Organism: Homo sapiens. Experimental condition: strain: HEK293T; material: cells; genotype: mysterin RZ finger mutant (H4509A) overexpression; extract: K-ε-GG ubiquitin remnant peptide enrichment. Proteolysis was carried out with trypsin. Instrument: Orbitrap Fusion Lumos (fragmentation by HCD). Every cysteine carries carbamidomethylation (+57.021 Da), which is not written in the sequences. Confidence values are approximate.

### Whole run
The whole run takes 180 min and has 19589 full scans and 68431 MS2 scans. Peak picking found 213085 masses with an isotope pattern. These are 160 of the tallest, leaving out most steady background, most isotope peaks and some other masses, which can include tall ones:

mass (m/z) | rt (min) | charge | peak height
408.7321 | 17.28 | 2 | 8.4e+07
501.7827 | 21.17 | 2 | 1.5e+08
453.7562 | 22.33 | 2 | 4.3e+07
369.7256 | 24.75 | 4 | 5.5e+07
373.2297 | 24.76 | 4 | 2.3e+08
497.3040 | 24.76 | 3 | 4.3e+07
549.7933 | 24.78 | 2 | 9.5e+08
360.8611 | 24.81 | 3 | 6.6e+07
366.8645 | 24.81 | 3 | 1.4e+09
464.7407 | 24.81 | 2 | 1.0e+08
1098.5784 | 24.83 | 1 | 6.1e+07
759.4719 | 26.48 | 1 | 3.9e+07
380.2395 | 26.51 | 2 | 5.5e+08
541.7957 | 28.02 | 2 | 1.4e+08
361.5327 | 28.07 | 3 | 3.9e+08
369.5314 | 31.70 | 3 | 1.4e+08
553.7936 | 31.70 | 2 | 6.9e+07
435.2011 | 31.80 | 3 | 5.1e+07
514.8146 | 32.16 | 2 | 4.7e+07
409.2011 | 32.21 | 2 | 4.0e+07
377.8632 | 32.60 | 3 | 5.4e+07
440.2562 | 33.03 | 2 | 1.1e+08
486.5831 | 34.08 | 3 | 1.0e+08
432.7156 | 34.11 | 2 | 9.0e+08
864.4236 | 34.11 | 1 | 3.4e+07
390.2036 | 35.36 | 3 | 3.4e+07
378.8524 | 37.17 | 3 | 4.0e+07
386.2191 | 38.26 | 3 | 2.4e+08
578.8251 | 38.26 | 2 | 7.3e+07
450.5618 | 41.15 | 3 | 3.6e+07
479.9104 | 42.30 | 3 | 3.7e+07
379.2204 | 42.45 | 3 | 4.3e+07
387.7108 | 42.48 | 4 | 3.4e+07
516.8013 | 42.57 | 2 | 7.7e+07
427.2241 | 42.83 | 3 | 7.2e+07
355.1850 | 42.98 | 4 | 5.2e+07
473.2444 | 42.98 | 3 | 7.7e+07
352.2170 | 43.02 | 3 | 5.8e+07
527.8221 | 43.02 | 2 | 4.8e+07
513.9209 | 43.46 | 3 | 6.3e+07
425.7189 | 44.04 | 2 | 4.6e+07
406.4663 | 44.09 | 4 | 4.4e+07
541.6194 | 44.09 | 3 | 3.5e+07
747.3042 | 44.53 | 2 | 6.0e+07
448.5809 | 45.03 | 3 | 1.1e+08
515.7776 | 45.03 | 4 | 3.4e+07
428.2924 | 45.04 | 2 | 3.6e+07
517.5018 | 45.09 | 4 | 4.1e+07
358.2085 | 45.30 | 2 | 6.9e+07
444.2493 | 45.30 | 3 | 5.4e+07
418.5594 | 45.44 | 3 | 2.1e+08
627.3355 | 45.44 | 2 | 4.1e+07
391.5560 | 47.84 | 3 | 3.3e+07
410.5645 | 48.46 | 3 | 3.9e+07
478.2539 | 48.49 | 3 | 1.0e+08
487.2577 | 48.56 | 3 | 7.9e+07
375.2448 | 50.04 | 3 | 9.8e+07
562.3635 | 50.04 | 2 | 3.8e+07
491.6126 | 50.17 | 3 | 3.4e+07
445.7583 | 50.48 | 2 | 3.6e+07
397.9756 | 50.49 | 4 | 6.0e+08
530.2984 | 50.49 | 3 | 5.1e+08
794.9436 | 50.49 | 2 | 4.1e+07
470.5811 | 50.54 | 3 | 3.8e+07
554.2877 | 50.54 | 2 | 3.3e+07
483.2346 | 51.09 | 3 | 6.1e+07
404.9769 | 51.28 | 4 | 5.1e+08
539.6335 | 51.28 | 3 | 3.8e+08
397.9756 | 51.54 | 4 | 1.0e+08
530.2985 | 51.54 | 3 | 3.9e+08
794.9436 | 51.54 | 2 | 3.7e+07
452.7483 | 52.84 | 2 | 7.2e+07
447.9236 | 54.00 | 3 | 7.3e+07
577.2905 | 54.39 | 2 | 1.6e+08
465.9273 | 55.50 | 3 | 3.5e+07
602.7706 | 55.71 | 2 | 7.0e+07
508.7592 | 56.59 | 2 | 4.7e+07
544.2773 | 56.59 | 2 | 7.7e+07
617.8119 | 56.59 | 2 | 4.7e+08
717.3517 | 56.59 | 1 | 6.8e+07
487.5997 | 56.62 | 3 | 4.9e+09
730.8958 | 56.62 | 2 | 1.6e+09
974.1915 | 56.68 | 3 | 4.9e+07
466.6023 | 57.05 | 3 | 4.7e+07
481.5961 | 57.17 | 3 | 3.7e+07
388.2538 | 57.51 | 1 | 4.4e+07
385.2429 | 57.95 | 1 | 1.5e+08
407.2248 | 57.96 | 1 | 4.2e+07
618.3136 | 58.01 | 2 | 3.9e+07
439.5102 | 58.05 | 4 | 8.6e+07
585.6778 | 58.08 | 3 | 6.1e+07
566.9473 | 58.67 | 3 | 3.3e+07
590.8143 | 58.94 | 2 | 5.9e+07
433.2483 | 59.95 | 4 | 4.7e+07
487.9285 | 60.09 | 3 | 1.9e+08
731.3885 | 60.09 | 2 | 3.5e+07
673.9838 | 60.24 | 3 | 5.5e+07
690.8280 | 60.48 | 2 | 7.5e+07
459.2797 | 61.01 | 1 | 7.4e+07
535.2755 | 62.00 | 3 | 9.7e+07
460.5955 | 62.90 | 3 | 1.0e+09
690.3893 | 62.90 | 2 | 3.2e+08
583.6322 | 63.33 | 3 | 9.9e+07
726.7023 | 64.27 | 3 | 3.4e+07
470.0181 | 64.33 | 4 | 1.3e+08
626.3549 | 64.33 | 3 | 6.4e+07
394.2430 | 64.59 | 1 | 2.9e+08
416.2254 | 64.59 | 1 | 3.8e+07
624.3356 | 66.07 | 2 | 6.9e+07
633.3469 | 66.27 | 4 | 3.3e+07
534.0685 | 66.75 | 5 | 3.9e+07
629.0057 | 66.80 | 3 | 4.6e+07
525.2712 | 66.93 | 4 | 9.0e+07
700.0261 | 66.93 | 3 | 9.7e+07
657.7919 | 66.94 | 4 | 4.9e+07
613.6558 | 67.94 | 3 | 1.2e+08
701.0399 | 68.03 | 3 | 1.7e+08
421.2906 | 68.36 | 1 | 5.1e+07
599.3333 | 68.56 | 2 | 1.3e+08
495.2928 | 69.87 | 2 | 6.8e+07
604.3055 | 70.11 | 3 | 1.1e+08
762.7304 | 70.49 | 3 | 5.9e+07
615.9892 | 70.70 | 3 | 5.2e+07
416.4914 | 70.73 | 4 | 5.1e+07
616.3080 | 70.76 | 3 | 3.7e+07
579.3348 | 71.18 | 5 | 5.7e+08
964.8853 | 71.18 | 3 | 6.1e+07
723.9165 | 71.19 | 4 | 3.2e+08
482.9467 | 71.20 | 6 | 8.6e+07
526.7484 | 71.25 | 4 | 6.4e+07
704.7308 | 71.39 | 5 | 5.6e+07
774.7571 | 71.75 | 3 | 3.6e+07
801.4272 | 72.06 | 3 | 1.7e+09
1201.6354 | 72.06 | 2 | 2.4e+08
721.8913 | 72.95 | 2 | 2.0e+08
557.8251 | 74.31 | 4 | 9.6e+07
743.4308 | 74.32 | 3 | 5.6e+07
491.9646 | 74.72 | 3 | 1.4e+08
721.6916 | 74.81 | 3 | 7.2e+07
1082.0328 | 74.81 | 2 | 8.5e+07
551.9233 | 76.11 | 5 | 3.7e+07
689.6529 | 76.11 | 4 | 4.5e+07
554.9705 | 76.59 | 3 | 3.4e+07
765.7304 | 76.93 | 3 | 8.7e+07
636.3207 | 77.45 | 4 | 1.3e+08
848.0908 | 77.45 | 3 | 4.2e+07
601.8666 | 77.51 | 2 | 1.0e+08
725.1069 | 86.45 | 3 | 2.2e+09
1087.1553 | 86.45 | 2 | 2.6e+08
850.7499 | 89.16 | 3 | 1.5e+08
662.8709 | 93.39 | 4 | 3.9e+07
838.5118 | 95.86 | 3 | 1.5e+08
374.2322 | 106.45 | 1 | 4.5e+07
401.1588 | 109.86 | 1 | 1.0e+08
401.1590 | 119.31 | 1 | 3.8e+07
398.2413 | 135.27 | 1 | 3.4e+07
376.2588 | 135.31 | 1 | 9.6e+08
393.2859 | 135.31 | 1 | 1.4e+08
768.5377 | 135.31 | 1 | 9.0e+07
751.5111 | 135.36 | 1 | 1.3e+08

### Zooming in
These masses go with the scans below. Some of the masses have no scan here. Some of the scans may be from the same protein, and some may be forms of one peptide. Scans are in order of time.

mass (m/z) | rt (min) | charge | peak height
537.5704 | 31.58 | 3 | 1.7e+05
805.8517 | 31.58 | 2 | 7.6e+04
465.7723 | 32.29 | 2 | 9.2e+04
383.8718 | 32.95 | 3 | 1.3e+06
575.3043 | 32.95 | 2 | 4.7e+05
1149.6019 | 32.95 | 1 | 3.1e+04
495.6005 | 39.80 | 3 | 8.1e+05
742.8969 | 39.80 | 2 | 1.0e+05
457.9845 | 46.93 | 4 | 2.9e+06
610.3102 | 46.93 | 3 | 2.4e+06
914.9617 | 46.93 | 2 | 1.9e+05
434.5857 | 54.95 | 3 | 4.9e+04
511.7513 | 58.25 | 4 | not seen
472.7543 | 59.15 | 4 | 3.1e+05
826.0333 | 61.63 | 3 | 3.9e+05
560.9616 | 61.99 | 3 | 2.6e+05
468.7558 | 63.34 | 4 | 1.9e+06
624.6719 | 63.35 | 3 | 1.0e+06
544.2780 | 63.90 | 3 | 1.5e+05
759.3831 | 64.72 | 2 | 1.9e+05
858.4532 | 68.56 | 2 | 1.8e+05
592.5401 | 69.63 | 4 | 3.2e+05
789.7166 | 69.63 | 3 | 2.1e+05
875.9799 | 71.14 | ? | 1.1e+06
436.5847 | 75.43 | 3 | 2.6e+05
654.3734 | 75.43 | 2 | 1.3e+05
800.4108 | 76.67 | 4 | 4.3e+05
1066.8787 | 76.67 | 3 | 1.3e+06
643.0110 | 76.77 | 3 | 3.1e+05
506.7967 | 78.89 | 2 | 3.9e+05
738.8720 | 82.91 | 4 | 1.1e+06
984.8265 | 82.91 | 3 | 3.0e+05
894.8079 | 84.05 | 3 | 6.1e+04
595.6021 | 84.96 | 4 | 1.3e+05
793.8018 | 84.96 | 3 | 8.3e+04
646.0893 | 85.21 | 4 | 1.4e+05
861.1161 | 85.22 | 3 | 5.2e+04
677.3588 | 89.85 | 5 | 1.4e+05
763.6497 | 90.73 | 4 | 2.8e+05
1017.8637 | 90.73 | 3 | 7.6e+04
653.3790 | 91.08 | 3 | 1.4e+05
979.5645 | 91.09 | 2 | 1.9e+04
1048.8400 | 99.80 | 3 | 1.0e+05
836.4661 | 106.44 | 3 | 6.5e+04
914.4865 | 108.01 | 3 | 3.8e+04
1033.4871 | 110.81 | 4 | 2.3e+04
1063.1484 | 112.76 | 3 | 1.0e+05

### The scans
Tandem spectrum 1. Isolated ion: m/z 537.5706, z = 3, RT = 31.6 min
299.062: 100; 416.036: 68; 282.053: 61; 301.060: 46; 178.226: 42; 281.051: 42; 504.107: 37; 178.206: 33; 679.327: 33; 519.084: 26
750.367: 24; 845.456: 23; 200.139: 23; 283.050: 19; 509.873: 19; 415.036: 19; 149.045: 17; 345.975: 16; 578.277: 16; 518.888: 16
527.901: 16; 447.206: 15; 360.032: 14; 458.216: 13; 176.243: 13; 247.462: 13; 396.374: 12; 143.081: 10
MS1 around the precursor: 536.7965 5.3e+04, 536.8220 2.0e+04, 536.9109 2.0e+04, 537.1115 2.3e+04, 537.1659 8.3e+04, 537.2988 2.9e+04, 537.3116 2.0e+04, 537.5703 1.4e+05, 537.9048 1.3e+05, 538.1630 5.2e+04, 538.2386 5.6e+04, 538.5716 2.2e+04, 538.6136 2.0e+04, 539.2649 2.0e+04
Fragment ions: 578.28 y5 | 679.33 y6 | 750.37 y7
Putative peptide: CEK[GG]EEAATQSSEK
Confidence: 0.90

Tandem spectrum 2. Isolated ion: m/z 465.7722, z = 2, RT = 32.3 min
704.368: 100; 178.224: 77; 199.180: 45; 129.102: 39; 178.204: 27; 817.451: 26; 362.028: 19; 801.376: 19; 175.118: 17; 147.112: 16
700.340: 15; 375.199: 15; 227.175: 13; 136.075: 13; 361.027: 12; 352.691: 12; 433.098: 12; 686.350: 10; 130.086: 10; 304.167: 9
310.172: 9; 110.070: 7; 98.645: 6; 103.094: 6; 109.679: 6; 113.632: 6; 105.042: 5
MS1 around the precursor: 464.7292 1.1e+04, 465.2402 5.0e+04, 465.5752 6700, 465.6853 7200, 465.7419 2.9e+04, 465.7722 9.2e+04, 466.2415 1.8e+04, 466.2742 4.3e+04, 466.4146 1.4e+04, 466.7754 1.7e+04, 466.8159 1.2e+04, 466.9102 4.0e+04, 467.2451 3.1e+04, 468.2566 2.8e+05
Fragment ions: 175.12 y1 | 199.18 a2 | 227.18 b2 | 352.69 y5 2+ | 375.20 y3 | 686.35 y5-H2O | 704.37 y5 | 817.45 y6
Putative peptide: LLSK[GG]AER
Confidence: 0.95

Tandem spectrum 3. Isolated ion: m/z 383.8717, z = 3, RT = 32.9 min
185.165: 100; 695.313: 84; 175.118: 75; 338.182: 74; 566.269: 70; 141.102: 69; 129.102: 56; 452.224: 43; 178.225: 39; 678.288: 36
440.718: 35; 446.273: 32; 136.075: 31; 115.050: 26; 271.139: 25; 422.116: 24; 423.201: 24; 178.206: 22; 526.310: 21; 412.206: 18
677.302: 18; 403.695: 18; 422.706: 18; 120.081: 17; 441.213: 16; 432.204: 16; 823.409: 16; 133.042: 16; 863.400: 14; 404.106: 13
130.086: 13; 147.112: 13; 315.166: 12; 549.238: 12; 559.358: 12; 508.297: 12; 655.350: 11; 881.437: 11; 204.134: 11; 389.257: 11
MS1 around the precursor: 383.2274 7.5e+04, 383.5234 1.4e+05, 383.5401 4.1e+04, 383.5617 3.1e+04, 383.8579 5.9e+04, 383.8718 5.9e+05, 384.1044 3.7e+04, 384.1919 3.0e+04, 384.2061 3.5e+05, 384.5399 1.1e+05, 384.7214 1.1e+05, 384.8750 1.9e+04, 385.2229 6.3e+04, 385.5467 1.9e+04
Fragment ions: 136.08 Imm-Y | 175.12 y1 | 185.17 a2 | 338.18 y2 | 452.22 y3 | 549.24 y4-NH3 | 566.27 y4 | 677.30 y5-H2O | 678.29 y5-NH3 | 695.31 y5
Putative peptide: LVK[GG]ENNYR
Confidence: 0.99

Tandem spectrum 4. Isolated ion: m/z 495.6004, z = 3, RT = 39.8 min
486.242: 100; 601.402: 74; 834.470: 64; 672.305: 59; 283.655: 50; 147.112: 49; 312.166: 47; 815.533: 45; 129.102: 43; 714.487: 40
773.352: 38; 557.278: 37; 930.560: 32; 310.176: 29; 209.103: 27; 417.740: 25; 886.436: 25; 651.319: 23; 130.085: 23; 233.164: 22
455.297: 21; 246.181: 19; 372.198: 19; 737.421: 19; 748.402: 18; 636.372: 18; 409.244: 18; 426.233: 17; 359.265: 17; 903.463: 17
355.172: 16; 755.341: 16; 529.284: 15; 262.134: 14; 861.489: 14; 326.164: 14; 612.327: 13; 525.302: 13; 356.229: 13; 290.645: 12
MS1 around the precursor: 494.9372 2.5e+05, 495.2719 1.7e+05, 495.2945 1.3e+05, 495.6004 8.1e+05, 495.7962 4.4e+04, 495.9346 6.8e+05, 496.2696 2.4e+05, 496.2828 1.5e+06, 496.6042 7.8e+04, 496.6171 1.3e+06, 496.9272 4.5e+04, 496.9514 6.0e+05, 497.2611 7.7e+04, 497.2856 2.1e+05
Fragment ions: 129.10 y1-H2O | 130.09 y1-NH3 | 147.11 y1 | 209.10 b2 | 290.65 b4 2+ | 310.18 y2 | 326.16 b5 2+ | 409.24 y3 | 417.74 y7 2+ | 426.23 y10 3+ | 525.30 internal-PTNIV | 636.37 y5 | 651.32 b5 | 737.42 y6 | 834.47 y7
Putative peptide: HAEK[GG]APTNIVYK
Confidence: 0.99

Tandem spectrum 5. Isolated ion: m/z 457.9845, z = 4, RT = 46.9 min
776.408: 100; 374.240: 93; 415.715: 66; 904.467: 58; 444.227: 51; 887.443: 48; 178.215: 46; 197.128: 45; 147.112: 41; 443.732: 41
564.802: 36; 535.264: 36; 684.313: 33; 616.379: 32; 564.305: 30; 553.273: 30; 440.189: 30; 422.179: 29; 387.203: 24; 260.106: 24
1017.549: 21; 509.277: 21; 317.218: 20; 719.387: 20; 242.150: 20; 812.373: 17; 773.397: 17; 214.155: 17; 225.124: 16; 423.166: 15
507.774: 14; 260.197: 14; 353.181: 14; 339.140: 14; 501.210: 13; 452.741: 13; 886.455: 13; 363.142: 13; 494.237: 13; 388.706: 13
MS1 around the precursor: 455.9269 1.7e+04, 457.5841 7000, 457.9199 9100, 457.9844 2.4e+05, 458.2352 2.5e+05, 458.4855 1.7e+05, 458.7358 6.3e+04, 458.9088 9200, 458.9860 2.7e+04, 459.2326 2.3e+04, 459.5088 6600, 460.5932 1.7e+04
Fragment ions: 147.11 y1 | 214.16 internal-QI-CO | 242.15 internal-QI | 260.11 internal-MQ | 260.20 y2 | 317.22 y3 | 339.14 b3 | 374.24 y4 | 388.71 y6 2+ | 422.18 b4-H2O | 423.17 b4-NH3 | 440.19 b4 | 444.23 y7-NH3 2+ | 452.74 y7 2+ | 509.28 y8 2+ | 535.26 b5-H2O | 553.27 b5 | 616.38 y5 | 684.31 b6 | 776.41 y6 | 812.37 b7 | 887.44 y7-NH3 | 904.47 y7 | 1017.55 y8
Putative peptide: NSHTIMQIQCK[GG]GGLK
Confidence: 0.99

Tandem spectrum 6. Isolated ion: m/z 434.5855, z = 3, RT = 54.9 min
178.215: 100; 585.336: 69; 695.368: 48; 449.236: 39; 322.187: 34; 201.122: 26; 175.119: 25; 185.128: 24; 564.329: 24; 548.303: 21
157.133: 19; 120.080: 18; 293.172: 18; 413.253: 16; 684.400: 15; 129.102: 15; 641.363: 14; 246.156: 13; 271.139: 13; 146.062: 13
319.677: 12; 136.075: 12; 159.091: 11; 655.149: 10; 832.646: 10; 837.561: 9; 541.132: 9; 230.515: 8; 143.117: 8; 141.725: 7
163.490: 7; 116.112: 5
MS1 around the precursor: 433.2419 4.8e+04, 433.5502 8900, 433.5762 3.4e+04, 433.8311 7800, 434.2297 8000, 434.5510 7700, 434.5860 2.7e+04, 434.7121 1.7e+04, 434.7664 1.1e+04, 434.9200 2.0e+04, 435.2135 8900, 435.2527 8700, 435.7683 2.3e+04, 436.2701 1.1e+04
Fragment ions: no assignments
Putative peptide: no peptide assigned

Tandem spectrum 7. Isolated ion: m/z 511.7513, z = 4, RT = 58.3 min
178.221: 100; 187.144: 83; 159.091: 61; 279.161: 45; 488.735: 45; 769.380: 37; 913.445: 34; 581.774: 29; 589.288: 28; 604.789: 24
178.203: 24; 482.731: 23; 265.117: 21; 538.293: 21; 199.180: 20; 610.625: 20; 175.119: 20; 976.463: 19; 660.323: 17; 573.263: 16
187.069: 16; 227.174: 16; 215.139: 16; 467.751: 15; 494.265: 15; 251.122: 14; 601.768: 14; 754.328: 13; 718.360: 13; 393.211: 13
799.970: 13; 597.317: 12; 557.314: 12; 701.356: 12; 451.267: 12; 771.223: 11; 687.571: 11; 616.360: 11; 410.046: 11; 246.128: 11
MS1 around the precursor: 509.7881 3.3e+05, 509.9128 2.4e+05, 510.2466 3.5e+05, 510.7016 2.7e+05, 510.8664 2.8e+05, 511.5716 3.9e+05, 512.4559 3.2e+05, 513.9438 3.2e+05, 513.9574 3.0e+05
Fragment ions: 175.12 y1 | 187.14 a2 | 215.14 b2 | 279.16 y4 2+ | 482.73 y7 2+ | 557.31 y4 | 604.79 y9 2+ | 610.63 y13 3+ | 769.38 y11 2+
Putative peptide: TIYESK[GG]MIEYDPERR
Confidence: 0.90

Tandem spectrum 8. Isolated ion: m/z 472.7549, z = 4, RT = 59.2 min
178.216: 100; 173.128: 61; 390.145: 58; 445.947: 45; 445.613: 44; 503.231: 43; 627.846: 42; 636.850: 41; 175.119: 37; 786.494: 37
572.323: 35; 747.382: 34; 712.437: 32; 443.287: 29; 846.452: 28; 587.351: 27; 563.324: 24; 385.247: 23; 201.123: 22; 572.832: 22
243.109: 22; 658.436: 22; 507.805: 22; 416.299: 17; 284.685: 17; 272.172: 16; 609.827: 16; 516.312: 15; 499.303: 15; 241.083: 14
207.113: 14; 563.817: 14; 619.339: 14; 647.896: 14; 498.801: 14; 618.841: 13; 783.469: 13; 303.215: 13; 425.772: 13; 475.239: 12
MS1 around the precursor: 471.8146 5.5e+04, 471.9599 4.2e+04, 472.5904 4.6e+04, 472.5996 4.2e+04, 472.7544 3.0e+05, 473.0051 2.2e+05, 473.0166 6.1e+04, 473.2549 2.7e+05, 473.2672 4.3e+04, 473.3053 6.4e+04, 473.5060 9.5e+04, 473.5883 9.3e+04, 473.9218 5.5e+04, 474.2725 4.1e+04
Fragment ions: 175.12 y1 | 243.11 b2 | 303.22 y2 | 390.15 b3 | 416.30 y3 | 443.29 y6 2+ | 498.80 y7-H2O 2+ | 499.30 y7-H2O 2+ isotope | 503.23 b4 | 507.81 y7 2+ | 563.32 y8-H2O 2+ | 563.82 y8-NH3 2+ | 572.32 y8 2+ | 627.85 y9-H2O 2+ | 636.85 y9 2+ | 658.44 y4 | 786.49 y5
Putative peptide: NQM[Oxidation]LIEEEVQK[GG]LKR
Confidence: 0.99

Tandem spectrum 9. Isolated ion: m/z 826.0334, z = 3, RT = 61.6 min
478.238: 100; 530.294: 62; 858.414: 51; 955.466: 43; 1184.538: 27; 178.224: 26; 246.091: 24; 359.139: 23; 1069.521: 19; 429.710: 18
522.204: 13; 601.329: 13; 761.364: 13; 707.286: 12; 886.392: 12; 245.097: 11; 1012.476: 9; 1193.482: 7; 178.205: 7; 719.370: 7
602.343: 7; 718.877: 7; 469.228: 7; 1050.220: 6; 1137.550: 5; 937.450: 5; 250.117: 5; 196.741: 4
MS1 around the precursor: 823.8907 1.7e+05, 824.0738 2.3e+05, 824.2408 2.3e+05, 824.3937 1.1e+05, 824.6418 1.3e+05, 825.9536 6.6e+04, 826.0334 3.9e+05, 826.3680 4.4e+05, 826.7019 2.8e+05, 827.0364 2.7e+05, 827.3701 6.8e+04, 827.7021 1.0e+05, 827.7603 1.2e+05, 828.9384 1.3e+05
Fragment ions: 245.10 b2 | 246.09 internal-MN | 359.14 b3 | 429.71 y9 2+ | 469.23 y10-H2O 2+ | 478.24 y10 2+ | 522.20 b4 | 530.29 y6 | 601.33 y7 | 707.29 b6 | 761.36 y8 | 858.41 y9 | 937.45 y10-H2O | 955.47 y10 | 1012.48 y11 | 1069.52 y12 | 1184.54 y13 | 1193.48 b9
Putative peptide: [Acetyl]-AMNYNAK[GG]DEVDGGPPCAPGGTAK
Confidence: 0.99

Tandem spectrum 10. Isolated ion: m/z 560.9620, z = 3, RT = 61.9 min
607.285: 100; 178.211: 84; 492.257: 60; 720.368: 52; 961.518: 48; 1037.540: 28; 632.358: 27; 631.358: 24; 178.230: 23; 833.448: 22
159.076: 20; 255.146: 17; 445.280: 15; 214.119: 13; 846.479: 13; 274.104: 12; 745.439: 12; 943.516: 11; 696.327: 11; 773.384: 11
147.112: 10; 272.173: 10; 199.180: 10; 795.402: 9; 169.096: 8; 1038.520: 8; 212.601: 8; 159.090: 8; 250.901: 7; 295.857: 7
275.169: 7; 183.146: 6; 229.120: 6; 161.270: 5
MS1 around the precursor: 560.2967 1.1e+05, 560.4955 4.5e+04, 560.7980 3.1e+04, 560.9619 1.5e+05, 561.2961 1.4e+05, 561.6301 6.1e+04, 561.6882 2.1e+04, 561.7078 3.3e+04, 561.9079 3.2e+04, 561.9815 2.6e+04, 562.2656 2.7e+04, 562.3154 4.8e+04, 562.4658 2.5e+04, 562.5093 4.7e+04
Fragment ions: 214.12 b2 | 229.12 internal-ID | 255.15 y2-NH3 | 272.17 y2 | 492.26 y4 | 607.29 y5 | 720.37 y6 | 833.45 y7 | 943.52 b8-H2O | 961.52 b8 | 1037.54 y9
Putative peptide: VNTSK[GG]GFLIDGYPR
Confidence: 0.99

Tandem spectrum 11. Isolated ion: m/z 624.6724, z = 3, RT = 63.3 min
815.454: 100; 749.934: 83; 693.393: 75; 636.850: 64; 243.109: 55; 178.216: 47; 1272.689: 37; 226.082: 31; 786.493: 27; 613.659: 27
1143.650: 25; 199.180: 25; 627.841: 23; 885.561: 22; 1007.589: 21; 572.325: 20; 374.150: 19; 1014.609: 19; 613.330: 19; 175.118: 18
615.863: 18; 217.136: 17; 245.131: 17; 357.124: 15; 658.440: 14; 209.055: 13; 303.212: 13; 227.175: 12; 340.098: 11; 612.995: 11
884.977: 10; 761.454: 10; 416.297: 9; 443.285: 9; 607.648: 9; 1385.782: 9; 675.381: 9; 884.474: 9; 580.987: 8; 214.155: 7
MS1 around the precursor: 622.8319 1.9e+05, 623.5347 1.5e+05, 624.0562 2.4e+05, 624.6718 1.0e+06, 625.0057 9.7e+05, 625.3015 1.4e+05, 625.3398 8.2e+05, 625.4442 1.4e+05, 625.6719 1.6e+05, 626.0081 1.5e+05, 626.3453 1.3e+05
Compared with scan 8, this peptide measures about 16.00 Da lighter. Recurring here: that scan's y1, y2, y3, y4, y5, y6 2+, y8 2+ and y9 2+. Moved by the same mass: scan 8's b3 to 374.15.
Fragment ions: 175.12 y1 | 199.18 internal-LI-CO | 217.14 internal-ML-CO | 226.08 b2-NH3 | 227.18 internal-LI | 243.11 b2 | 245.13 internal-ML | 303.21 y2 | 357.12 b3-NH3 | 374.15 b3 | 416.30 y3 | 443.29 y6 2+ | 572.33 y8 2+ | 627.84 y9-H2O 2+ | 636.85 y9 2+ | 658.44 y4 | 693.39 y10 2+ | 749.93 y11 2+ | 786.49 y5 | 815.45 y12 2+ | 885.56 y6 | 1014.61 y7 | 1143.65 y8 | 1272.69 y9 | 1385.78 y10
Putative peptide: NQMLIEEEVQK[GG]LKR
Confidence: 0.98

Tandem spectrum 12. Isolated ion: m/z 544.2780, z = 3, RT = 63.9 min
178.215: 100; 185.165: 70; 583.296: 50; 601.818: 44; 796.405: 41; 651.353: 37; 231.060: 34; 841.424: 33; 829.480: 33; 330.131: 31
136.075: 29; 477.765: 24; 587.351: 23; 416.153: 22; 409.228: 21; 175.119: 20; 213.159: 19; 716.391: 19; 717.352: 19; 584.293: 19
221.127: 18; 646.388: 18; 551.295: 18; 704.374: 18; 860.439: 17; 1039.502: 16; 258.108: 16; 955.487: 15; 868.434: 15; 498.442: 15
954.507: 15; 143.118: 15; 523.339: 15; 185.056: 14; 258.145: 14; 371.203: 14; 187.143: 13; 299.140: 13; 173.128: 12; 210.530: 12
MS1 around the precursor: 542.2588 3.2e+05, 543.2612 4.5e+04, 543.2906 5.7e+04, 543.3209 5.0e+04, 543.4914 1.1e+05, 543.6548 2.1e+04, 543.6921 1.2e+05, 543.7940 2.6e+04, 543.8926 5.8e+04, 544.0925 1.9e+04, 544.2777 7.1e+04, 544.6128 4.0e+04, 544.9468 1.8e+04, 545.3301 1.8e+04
Fragment ions: 175.12 y1 | 231.06 b2 | 330.13 b3 | 477.77 y7 2+ | 551.30 y8 2+ | 601.82 y9 2+ | 651.35 y10 2+ | 841.42 y6 | 954.51 y7
Putative peptide: DDVVTFIDAK[GG]THR
Confidence: 0.99

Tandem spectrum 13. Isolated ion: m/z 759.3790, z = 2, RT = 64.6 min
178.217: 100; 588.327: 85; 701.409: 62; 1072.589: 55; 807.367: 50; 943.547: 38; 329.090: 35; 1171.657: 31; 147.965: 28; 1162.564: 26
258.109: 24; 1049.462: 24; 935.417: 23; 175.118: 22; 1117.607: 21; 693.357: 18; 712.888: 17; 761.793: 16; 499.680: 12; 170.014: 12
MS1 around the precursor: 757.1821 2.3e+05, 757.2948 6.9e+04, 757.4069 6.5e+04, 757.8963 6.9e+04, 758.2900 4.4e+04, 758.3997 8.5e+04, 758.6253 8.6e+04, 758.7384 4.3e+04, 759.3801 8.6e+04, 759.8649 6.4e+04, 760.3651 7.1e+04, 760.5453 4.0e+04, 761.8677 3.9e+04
Fragment ions: 175.12 y1 | 329.09 b3-H2O | 588.33 y5 | 701.41 y6 | 943.55 y7 | 1072.59 y8 | 1171.66 y9
Putative peptide: EGCVEK[GG]IGGWLR
Confidence: 0.99

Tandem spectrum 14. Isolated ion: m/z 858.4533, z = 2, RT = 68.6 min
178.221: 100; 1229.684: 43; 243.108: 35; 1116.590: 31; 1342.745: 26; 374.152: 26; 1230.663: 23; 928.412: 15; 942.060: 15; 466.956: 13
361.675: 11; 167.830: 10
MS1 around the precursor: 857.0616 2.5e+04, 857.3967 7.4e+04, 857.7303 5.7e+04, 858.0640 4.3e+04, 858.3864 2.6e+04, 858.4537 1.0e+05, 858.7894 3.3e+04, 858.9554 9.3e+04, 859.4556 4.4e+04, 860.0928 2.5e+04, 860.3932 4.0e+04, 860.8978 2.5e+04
Against scan 11, the neutral mass is about 156.10 Da lighter. The peaks in common include scan 11's b2 and b3. Moved by the same mass: scan 11's y9 to 1116.59 (y8 here), y10 to 1229.68 (y9 here).
Fragment ions: 243.11 b2 | 374.15 b3 | 1116.59 y8 | 1229.68 y9 | 1342.75 y10
Putative peptide: NQMLIEEEVQK[GG]LK
Confidence: 0.75
Other possibilities: NQMLIEEEVQKLK[GG] (prob. 0.15)
Positional isomers that this scan does not fully resolve.

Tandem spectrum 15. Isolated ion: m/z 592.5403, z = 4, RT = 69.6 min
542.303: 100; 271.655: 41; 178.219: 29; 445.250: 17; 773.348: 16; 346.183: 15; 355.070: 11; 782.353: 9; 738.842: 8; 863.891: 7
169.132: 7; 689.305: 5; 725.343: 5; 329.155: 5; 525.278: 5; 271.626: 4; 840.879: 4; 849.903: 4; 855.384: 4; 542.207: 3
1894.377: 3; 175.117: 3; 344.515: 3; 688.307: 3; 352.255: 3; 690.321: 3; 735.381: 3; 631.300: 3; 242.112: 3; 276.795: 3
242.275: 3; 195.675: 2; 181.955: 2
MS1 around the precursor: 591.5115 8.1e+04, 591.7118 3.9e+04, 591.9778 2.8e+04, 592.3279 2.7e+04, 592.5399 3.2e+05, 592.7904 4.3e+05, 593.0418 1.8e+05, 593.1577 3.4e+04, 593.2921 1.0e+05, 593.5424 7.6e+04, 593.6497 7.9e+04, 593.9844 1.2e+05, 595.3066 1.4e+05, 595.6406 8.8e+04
Fragment ions: 175.12 y1 | 242.11 b3-H2O | 271.66 y5 2+ | 329.16 y3-NH3 | 346.18 y3 | 445.25 y4 | 525.28 y5-NH3 | 542.30 y5 | 631.30 b5 | 689.31 b11 2+ | 738.84 b12 2+ | 773.35 b13-H2O 2+ | 782.35 b13 2+ | 855.38 b14-NH3 2+ | 863.89 b14 2+
Putative peptide: TSAK[GG]EEDAFHFVSYVPVNGR
Confidence: 0.90

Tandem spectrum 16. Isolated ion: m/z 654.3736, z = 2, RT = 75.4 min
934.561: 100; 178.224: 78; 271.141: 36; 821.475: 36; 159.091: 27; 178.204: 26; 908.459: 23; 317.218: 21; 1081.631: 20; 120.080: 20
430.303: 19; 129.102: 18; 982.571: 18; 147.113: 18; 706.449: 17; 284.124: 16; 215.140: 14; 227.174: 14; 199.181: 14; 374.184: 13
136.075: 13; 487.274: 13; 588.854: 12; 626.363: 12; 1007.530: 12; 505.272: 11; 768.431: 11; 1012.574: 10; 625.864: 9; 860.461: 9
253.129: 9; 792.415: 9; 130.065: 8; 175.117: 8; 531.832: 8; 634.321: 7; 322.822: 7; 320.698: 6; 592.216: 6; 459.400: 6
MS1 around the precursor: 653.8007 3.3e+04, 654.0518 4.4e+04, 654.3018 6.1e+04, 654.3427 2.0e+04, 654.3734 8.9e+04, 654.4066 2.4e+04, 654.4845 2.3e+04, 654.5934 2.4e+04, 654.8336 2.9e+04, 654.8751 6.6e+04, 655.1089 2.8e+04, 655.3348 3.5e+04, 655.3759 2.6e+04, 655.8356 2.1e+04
Fragment ions: 129.10 y1-H2O | 136.08 Imm-Y | 147.11 y1 | 317.22 y3 | 374.18 b2 | 430.30 y4 | 487.27 b3 | 588.85 y9 2+ | 634.32 internal-K[GG]LDY | 706.45 y6 | 821.48 y7 | 934.56 y8
Putative peptide: MK[GG]LDYILGLK
Confidence: 0.99

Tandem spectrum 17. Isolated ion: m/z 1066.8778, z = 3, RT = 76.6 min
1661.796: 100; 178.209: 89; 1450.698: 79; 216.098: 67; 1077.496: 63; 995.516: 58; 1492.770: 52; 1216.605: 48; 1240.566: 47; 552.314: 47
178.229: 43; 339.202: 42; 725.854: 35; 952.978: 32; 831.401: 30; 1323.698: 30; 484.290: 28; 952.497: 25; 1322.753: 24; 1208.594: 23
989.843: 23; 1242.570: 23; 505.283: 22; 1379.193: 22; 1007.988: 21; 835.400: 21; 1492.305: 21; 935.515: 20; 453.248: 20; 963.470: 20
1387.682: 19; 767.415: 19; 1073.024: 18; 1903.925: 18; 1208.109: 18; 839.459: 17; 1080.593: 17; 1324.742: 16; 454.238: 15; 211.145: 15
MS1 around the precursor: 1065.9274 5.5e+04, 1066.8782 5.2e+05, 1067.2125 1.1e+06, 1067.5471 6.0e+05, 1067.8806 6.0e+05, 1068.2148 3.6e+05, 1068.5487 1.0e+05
Fragment ions: 211.15 internal-PL | 216.10 b2 | 339.20 internal-QPL | 453.25 internal-PLQN | 454.24 internal-K[GG]PN | 484.29 internal-LQK[GG] | 505.28 y4 | 552.31 internal-PLQNV | 725.85 y12 2+ | 767.42 b7 | 831.40 y14 2+ | 835.40 y7 | 963.47 y8 | 1007.99 y16-NH3 2+ | 1073.02 y17 2+ | 1077.50 y9 | 1208.11 y20-NH3 2+ | 1216.61 y20 2+ | 1240.57 y10 | 1450.70 y12 | 1661.80 y14 | 1903.93 y15
Putative peptide: SQPLQNVSTVLQK[GG]PNPLYNQNTDMVQK
Confidence: 0.90

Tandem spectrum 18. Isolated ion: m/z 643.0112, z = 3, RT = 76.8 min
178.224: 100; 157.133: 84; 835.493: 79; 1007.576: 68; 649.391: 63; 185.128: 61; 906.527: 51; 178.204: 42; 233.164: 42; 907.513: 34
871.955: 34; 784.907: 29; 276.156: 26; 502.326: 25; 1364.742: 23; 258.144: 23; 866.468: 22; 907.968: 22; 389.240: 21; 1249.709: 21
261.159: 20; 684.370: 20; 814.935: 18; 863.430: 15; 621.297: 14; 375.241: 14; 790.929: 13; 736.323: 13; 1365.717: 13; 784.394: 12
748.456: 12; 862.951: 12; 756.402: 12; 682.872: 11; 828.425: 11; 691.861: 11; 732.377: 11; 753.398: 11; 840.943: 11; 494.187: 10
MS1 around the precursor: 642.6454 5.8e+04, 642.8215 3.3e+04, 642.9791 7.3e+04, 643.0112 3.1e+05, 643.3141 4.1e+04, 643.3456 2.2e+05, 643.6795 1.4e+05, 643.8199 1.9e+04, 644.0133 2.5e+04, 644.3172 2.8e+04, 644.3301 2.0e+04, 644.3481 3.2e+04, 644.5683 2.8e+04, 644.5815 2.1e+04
Fragment ions: 157.13 a2 | 185.13 b2 | 233.16 internal-FL-CO | 258.14 y2-H2O | 261.16 internal-FL | 276.16 y2 | 389.24 y3 | 502.33 y4 | 649.39 y5 | 682.87 y11 2+ | 748.46 y6 | 756.40 y12 2+ | 790.93 y13-H2O 2+ | 828.43 y14 2+ | 835.49 y7 | 862.95 y15-H2O 2+ | 863.43 y15-NH3 2+ | 871.96 y15 2+ | 906.53 y8 | 1007.58 y9 | 1249.71 y10 | 1364.74 y11
Putative peptide: LASGSFDK[GG]TASVFLLEK
Confidence: 0.99

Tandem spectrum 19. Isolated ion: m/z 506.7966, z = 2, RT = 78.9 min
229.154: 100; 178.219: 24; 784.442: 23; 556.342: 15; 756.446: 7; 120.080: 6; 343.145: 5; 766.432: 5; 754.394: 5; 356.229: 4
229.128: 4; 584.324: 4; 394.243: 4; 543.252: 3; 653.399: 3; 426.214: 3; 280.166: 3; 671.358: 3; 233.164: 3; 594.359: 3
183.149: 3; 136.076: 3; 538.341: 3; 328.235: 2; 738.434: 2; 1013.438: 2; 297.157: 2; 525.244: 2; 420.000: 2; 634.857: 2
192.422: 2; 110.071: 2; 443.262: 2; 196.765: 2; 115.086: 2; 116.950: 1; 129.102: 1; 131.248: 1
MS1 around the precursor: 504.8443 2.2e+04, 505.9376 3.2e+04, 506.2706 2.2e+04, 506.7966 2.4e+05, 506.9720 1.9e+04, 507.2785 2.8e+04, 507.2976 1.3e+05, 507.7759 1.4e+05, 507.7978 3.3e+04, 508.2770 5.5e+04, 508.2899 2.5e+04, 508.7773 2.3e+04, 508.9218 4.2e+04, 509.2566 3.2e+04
Fragment ions: 229.15 y2 | 328.24 a2 | 356.23 b2 | 443.26 b3 | 556.34 b4 | 653.40 b5 | 756.45 a6 | 766.43 b6-H2O | 784.44 b6
Putative peptide: K[GG]LSLPMPI
Confidence: 0.99

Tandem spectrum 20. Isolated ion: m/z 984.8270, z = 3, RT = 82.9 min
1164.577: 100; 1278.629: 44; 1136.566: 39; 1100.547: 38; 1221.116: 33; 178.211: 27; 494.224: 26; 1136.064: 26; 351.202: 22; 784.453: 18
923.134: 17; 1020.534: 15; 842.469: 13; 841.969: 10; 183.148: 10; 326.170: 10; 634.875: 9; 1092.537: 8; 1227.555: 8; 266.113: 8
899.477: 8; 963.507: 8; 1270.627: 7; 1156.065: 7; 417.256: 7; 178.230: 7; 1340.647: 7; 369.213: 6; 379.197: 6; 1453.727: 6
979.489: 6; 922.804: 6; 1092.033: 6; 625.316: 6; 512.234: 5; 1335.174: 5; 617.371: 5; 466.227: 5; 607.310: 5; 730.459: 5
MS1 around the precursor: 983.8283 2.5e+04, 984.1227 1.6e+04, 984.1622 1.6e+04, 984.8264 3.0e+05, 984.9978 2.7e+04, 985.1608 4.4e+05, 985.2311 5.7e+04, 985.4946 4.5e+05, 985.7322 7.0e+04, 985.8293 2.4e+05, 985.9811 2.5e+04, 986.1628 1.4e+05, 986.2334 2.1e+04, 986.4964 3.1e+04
Fragment ions: 266.11 b3-H2O | 326.17 internal-PID | 379.20 b4-H2O | 417.26 y2 | 494.22 b5-H2O | 512.23 b5 | 607.31 b6-H2O | 625.32 b6 | 634.88 y10 2+ | 784.45 y12 2+ | 841.97 y13 2+ | 842.47 y13 2+ isotope | 899.48 y14 2+ | 922.80 y23 3+ | 923.13 y23 3+ isotope | 963.51 y15 2+ | 1020.53 y16 2+ | 1092.03 y17-NH3 2+ | 1092.54 y17-NH3 2+ isotope | 1100.55 y17 2+ | 1136.06 y18 2+ | 1136.57 y18 2+ isotope | 1156.07 y19-NH3 2+ | 1164.58 y19 2+ | 1221.12 y20 2+ | 1278.63 y21 2+ | 1335.17 y22 2+
Putative peptide: EGPIDLGACNQDDWISAVRPVIEK[GG]R
Confidence: 0.99

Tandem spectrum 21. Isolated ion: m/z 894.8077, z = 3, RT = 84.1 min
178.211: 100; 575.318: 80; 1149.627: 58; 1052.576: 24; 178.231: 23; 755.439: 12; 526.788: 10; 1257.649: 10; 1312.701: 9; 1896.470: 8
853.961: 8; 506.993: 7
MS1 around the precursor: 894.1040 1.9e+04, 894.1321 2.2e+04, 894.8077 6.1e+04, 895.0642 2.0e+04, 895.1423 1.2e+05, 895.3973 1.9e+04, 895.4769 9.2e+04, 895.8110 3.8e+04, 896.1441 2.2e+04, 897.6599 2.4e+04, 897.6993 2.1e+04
Fragment ions: 526.79 y9 2+ | 575.32 y10 2+ | 755.44 y6 | 1052.58 y9 | 1149.63 y10 | 1257.65 b11 | 1312.70 y11
Putative peptide: SINDLK[GG]NTSGLLYPPEAPELQIR
Confidence: 0.60

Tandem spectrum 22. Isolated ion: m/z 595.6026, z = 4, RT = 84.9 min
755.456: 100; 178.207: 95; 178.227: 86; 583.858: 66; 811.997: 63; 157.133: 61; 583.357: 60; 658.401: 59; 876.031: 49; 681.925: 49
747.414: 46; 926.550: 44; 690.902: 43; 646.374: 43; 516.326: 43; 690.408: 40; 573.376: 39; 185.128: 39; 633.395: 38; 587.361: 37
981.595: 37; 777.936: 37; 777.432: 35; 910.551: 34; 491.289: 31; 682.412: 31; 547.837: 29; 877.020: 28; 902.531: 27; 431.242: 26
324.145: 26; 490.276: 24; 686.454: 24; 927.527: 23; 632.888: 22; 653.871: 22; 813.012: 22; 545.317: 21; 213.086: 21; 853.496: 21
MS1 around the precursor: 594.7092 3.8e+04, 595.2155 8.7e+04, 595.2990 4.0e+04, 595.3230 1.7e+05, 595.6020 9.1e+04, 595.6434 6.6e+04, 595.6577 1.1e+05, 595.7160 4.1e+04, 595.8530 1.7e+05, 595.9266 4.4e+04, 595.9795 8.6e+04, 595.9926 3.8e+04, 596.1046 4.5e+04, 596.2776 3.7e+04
Fragment ions: 157.13 a2 | 185.13 b2 | 516.33 y3 | 545.32 internal-LFQR | 587.36 y4 | 658.40 y5 | 681.93 y11 2+ | 755.46 y12 2+ | 812.00 y13 2+ | 876.03 y15 2+ | 926.55 y16 2+
Putative peptide: ALETLTGALFQRPPLIAAVK[GG]R
Confidence: 0.90

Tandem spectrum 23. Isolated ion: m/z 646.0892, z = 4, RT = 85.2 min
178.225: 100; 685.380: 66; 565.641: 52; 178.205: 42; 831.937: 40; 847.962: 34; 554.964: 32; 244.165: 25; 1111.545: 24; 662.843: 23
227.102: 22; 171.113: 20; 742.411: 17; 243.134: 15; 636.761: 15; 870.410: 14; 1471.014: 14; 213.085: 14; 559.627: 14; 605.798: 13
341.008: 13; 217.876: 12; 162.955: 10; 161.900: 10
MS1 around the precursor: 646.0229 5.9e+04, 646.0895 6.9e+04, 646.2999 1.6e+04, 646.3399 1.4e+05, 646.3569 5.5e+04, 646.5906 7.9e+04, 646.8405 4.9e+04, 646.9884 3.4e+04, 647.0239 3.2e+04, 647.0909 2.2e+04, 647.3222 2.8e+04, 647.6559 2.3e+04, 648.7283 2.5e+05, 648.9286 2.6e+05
Fragment ions: 243.13 b2 | 244.17 y2 | 554.96 y13 3+ | 605.80 y9 2+ | 685.38 b6-H2O | 831.94 y13 2+ | 847.96 b14-H2O 2+ | 1111.55 y8
Putative peptide: ELISFLSEPEILVK[GG]ENNMHPK
Confidence: 0.90

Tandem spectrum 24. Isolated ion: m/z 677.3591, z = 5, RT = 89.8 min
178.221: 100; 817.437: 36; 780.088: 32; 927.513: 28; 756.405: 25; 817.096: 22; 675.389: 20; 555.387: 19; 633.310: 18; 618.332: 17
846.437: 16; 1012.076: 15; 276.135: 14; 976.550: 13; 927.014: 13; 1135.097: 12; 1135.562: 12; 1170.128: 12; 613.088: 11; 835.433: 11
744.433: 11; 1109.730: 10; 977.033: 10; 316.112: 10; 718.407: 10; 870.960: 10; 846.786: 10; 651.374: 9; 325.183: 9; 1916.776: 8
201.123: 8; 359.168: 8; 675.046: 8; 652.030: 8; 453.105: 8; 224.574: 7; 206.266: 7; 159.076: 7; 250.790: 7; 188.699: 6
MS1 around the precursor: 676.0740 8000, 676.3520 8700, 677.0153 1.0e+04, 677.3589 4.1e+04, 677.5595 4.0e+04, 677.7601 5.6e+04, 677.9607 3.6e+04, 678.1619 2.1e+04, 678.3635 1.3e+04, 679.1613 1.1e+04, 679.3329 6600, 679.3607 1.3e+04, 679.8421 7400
Fragment ions: 316.11 internal-ADE | 555.39 y5 | 618.33 b6 | 651.37 y16 3+ | 675.05 y17 3+ | 744.43 y12 2+ | 756.41 y19 3+ | 780.09 y20 3+ | 846.44 b8 | 927.01 y15 2+ | 927.51 y15 2+ isotope | 976.55 y16 2+ | 1012.08 y17 2+
Putative peptide: AAFQSLLDAQADEAVLDHPDLK[GG]HIDPVVLK
Confidence: 0.80
Other possibilities: AAFQSLLDAQADEAVLDHPDLKHIDPVVLK[GG] (prob. 0.05)
Positional isomers that this scan does not fully resolve.

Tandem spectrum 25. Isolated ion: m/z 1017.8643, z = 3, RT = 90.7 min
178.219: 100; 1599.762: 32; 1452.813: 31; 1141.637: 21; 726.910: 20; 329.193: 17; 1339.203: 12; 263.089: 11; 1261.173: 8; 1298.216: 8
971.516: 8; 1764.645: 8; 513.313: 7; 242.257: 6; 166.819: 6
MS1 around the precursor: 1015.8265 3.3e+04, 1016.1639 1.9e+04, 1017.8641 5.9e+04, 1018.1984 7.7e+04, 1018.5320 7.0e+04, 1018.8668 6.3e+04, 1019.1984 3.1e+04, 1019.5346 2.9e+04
Fragment ions: 263.09 b2 | 329.19 y3 | 513.31 y5 | 726.91 y13 2+ | 971.52 y8 | 1141.64 y10 | 1452.81 y13 | 1599.76 b14
Putative peptide: MMITSQDVLHSWAVPTLGLK[GG]TDAIPGR
Confidence: 0.60

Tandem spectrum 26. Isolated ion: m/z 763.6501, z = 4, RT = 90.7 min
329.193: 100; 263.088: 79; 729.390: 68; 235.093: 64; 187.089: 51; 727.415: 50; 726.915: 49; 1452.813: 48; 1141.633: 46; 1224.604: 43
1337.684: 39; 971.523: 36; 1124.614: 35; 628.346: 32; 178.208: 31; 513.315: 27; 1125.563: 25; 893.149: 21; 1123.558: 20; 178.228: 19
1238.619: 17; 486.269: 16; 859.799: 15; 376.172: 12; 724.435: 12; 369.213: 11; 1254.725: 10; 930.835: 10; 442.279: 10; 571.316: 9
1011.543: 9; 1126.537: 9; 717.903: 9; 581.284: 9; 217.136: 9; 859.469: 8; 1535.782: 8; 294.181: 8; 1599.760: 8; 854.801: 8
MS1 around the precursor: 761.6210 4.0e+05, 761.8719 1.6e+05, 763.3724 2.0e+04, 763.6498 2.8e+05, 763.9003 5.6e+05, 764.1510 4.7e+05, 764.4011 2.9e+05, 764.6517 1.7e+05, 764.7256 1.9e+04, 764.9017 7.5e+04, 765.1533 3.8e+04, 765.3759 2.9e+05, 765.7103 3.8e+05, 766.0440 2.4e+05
Fragment ions: 235.09 a2 | 263.09 b2 | 329.19 y3 | 369.21 internal-AVPT | 376.17 b3 | 442.28 y4 | 486.27 y8 2+ | 513.32 y5 | 571.32 y10 2+ | 628.35 y6 | 717.90 y13-H2O 2+ | 724.44 internal-PTLGLK[GG] | 726.92 y13 2+ | 727.42 y13 2+ isotope | 729.39 y7 | 971.52 y8 | 1124.61 y10-NH3 | 1141.63 y10 | 1254.73 y11 | 1452.81 y13 | 1599.76 b14
Putative peptide: MMITSQDVLHSWAVPTLGLK[GG]TDAIPGR
Confidence: 0.90

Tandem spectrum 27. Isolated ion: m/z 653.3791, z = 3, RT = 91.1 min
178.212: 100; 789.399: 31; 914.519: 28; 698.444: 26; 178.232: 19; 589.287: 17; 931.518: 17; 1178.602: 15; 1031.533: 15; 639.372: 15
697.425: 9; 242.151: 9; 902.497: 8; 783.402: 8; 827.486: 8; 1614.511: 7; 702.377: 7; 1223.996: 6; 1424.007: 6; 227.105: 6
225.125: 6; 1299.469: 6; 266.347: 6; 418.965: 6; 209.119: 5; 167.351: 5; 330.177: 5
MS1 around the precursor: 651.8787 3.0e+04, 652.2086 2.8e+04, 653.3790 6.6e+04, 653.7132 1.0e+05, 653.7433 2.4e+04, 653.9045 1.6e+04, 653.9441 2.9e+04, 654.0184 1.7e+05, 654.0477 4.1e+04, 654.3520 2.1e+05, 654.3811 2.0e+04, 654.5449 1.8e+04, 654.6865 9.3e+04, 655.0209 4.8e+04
Fragment ions: 697.43 b5 | 698.44 y6 | 827.49 y7 | 914.52 y8 | 931.52 b7
Putative peptide: VK[GG]ELISFLSEPEILVK
Confidence: 0.90

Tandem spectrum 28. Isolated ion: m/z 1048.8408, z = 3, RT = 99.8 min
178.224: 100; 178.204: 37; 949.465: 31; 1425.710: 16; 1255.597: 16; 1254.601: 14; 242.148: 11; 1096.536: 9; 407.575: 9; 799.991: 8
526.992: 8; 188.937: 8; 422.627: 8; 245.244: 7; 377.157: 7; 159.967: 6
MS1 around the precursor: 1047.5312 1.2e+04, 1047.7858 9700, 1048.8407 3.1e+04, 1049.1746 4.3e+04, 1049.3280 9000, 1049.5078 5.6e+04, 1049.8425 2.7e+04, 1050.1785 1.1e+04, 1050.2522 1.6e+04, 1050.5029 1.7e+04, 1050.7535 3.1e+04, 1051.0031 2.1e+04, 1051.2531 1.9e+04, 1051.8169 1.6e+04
Fragment ions: 242.15 b2 | 949.47 y8 | 1096.54 y9 | 1254.60 y11 | 1255.60 y11 isotope
Putative peptide: LQQELMTLMMSGDK[GG]GISAFPESDNLFK
Confidence: 0.60

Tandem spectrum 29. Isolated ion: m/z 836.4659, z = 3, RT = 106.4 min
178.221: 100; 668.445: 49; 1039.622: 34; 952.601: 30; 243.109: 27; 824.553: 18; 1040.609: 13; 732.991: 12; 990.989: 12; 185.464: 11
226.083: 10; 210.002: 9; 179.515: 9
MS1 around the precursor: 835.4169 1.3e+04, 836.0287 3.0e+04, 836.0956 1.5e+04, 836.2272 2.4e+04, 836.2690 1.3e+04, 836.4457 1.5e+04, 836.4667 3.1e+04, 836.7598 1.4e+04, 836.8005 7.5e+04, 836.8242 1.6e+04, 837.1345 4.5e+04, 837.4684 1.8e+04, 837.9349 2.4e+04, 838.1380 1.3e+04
Fragment ions: 226.08 b2-NH3 | 243.11 b2 | 668.45 y6 | 952.60 y10 | 1039.62 y11
Putative peptide: NQVEDLLATLEK[GG]SGAGVPAVILR
Confidence: 0.60

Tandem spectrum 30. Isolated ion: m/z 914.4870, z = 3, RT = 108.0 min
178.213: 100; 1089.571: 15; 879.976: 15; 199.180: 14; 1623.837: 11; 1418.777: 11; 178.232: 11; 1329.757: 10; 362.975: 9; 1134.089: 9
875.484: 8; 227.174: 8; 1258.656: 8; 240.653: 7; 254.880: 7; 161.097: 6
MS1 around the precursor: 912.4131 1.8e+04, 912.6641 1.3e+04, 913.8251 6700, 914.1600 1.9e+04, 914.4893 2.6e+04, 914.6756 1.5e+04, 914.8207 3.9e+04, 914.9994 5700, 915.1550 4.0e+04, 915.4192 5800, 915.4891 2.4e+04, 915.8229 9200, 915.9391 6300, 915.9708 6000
Fragment ions: 199.18 a2 | 227.17 b2 | 875.48 y8 | 1089.57 y18 2+ | 1329.76 y11
Putative peptide: LLSYSPESLQYMVK[GG]ILQTSIDAK
Confidence: 0.55

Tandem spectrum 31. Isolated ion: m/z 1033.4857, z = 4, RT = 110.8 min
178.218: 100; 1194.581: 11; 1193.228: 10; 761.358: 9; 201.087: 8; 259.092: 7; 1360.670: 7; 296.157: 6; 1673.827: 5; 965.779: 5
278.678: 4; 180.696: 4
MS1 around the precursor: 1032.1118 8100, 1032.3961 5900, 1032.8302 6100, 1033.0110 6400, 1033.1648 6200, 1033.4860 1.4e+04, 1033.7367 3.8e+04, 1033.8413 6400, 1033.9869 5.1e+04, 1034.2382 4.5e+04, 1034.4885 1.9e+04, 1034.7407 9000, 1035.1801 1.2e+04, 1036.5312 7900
Fragment ions: 296.16 b3 | 761.36 y6 | 1193.23 y31 3+ | 1194.58 y20 2+ | 1360.67 y11 | 1673.83 y13
Putative peptide: [Gln->pyro-Glu]-QLAEEPMDTDQGNSMLSAIQSEVAK[GG]NQMLIEEEVQK
Confidence: 0.60

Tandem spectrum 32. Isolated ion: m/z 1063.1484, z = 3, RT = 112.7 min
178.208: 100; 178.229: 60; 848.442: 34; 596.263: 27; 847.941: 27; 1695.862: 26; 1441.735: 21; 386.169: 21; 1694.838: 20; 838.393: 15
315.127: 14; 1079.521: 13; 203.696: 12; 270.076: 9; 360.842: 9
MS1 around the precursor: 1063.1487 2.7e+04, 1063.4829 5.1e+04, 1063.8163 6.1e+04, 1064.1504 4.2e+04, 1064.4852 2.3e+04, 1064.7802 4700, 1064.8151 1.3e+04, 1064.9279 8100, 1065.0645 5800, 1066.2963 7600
Fragment ions: 315.13 b3 | 386.17 b4 | 596.26 y5 | 838.39 y6 | 847.94 y14 2+ | 848.44 y14 2+ isotope | 1441.74 y11 | 1694.84 y14
Putative peptide: [Acetyl]-TGNAGEWCLMESDPGVFTELIK[GG]GFGCR
Confidence: 0.60

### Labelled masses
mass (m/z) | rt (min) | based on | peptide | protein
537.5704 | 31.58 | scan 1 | CEK[GG]EEAATQSSEK | TRAPPC8
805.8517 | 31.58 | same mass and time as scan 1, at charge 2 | CEK[GG]EEAATQSSEK | TRAPPC8
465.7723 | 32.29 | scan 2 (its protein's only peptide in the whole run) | LLSK[GG]AER | CXXC5 (or a close relative) (rests on one peptide)
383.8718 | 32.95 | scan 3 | LVK[GG]ENNYR | THOC3
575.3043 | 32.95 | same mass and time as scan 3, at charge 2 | LVK[GG]ENNYR | THOC3
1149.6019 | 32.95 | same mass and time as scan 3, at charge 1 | LVK[GG]ENNYR | THOC3
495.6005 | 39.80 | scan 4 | HAEK[GG]APTNIVYK | RPA2
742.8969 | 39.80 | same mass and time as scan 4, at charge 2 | HAEK[GG]APTNIVYK | RPA2
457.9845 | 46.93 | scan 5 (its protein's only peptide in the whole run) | NSHTIMQIQCK[GG]GGLK | PIK3CA (rests on one peptide)
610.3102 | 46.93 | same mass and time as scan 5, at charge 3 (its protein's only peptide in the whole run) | NSHTIMQIQCK[GG]GGLK | PIK3CA (rests on one peptide)
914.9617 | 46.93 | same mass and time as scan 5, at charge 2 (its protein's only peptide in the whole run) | NSHTIMQIQCK[GG]GGLK | PIK3CA (rests on one peptide)
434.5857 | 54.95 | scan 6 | no label | -
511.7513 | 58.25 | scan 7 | TIYESK[GG]MIEYDPERR | DKC1
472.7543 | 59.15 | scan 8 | NQM[Oxidation]LIEEEVQK[GG]LKR | UCHL5
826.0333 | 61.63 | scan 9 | [Acetyl]-AMNYNAK[GG]DEVDGGPPCAPGGTAK | TMEM30A
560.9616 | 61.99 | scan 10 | VNTSK[GG]GFLIDGYPR | AK1
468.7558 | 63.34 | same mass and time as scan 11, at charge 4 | NQMLIEEEVQK[GG]LKR | UCHL5
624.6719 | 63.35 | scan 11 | NQMLIEEEVQK[GG]LKR | UCHL5
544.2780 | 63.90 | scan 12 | DDVVTFIDAK[GG]THR | THOC3
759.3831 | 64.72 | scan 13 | EGCVEK[GG]IGGWLR | CD63
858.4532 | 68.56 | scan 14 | NQMLIEEEVQK[GG]LK (site uncertain) | UCHL5
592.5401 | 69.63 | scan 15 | TSAK[GG]EEDAFHFVSYVPVNGR | UCHL5
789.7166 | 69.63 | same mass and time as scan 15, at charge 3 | TSAK[GG]EEDAFHFVSYVPVNGR | UCHL5
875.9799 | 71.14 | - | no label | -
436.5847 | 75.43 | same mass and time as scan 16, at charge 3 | MK[GG]LDYILGLK | RPS9
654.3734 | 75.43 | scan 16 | MK[GG]LDYILGLK | RPS9
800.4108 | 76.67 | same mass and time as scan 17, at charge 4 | SQPLQNVSTVLQK[GG]PNPLYNQNTDMVQK | CLINT1
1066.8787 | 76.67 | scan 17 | SQPLQNVSTVLQK[GG]PNPLYNQNTDMVQK | CLINT1
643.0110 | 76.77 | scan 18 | LASGSFDK[GG]TASVFLLEK | THOC3
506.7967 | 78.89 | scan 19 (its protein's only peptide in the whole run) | K[GG]LSLPMPI | KDELR3 (rests on one peptide)
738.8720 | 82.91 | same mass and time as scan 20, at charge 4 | EGPIDLGACNQDDWISAVRPVIEK[GG]R | UCHL5
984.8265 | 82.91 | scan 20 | EGPIDLGACNQDDWISAVRPVIEK[GG]R | UCHL5
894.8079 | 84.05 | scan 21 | SINDLK[GG]NTSGLLYPPEAPELQIR (uncertain) | TRAPPC8, if the peptide is right
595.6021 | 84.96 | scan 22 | ALETLTGALFQRPPLIAAVK[GG]R | DKC1
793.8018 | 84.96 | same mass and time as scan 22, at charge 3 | ALETLTGALFQRPPLIAAVK[GG]R | DKC1
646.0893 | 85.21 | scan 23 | ELISFLSEPEILVK[GG]ENNMHPK | RIMOC1
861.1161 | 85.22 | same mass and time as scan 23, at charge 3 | ELISFLSEPEILVK[GG]ENNMHPK | RIMOC1
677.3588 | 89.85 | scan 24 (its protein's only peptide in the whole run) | AAFQSLLDAQADEAVLDHPDLK[GG]HIDPVVLK (site uncertain) | COMMD3 (rests on one peptide)
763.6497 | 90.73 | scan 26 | MMITSQDVLHSWAVPTLGLK[GG]TDAIPGR | MT-CO2
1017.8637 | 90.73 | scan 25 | MMITSQDVLHSWAVPTLGLK[GG]TDAIPGR (uncertain) | MT-CO2, if the peptide is right
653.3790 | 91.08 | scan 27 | VK[GG]ELISFLSEPEILVK | RIMOC1
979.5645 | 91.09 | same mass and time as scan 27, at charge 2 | VK[GG]ELISFLSEPEILVK | RIMOC1
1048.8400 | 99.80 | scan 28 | LQQELMTLMMSGDK[GG]GISAFPESDNLFK (uncertain) | UBE2C, if the peptide is right
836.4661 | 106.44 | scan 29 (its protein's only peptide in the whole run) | NQVEDLLATLEK[GG]SGAGVPAVILR (uncertain) | NCSTN, if the peptide is right (rests on one peptide)
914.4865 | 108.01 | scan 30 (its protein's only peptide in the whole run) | LLSYSPESLQYMVK[GG]ILQTSIDAK (uncertain) | THADA, if the peptide is right (rests on one peptide)
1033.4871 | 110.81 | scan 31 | [Gln->pyro-Glu]-QLAEEPMDTDQGNSMLSAIQSEVAK[GG]NQMLIEEEVQK (uncertain) | a variant or close relative of UCHL5, if the peptide is right
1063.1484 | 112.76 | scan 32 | [Acetyl]-TGNAGEWCLMESDPGVFTELIK[GG]GFGCR (uncertain) | UCHL5, if the peptide is right

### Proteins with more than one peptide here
- Scans 3, 12 and 18: 3 peptides of THO complex subunit 3 (THOC3, Q96J01). These scans cover residues 70-86, 89-96 and 162-174 of its 351 residues.
- Scans 7 and 22: 2 peptides of H/ACA ribonucleoprotein complex subunit DKC1 (DKC1, O60832). These scans cover residues 172-192 and 198-212 of its 514 residues.
- Scans 8, 11, 14, 15 and 20: 4 peptides of Ubiquitin carboxyl-terminal hydrolase isozyme L5 (UCHL5, Q9Y5K5). These scans cover residues 155-174, 183-207 and 267-280 of its 329 residues. Scans 31 and 32 may belong here too.
- Scans 23 and 27: 2 peptides of RAB7A-interacting MON1-CCZ1 complex subunit 1 (RIMOC1, A6NDU8). These scans cover residues 96-118 of its 294 residues.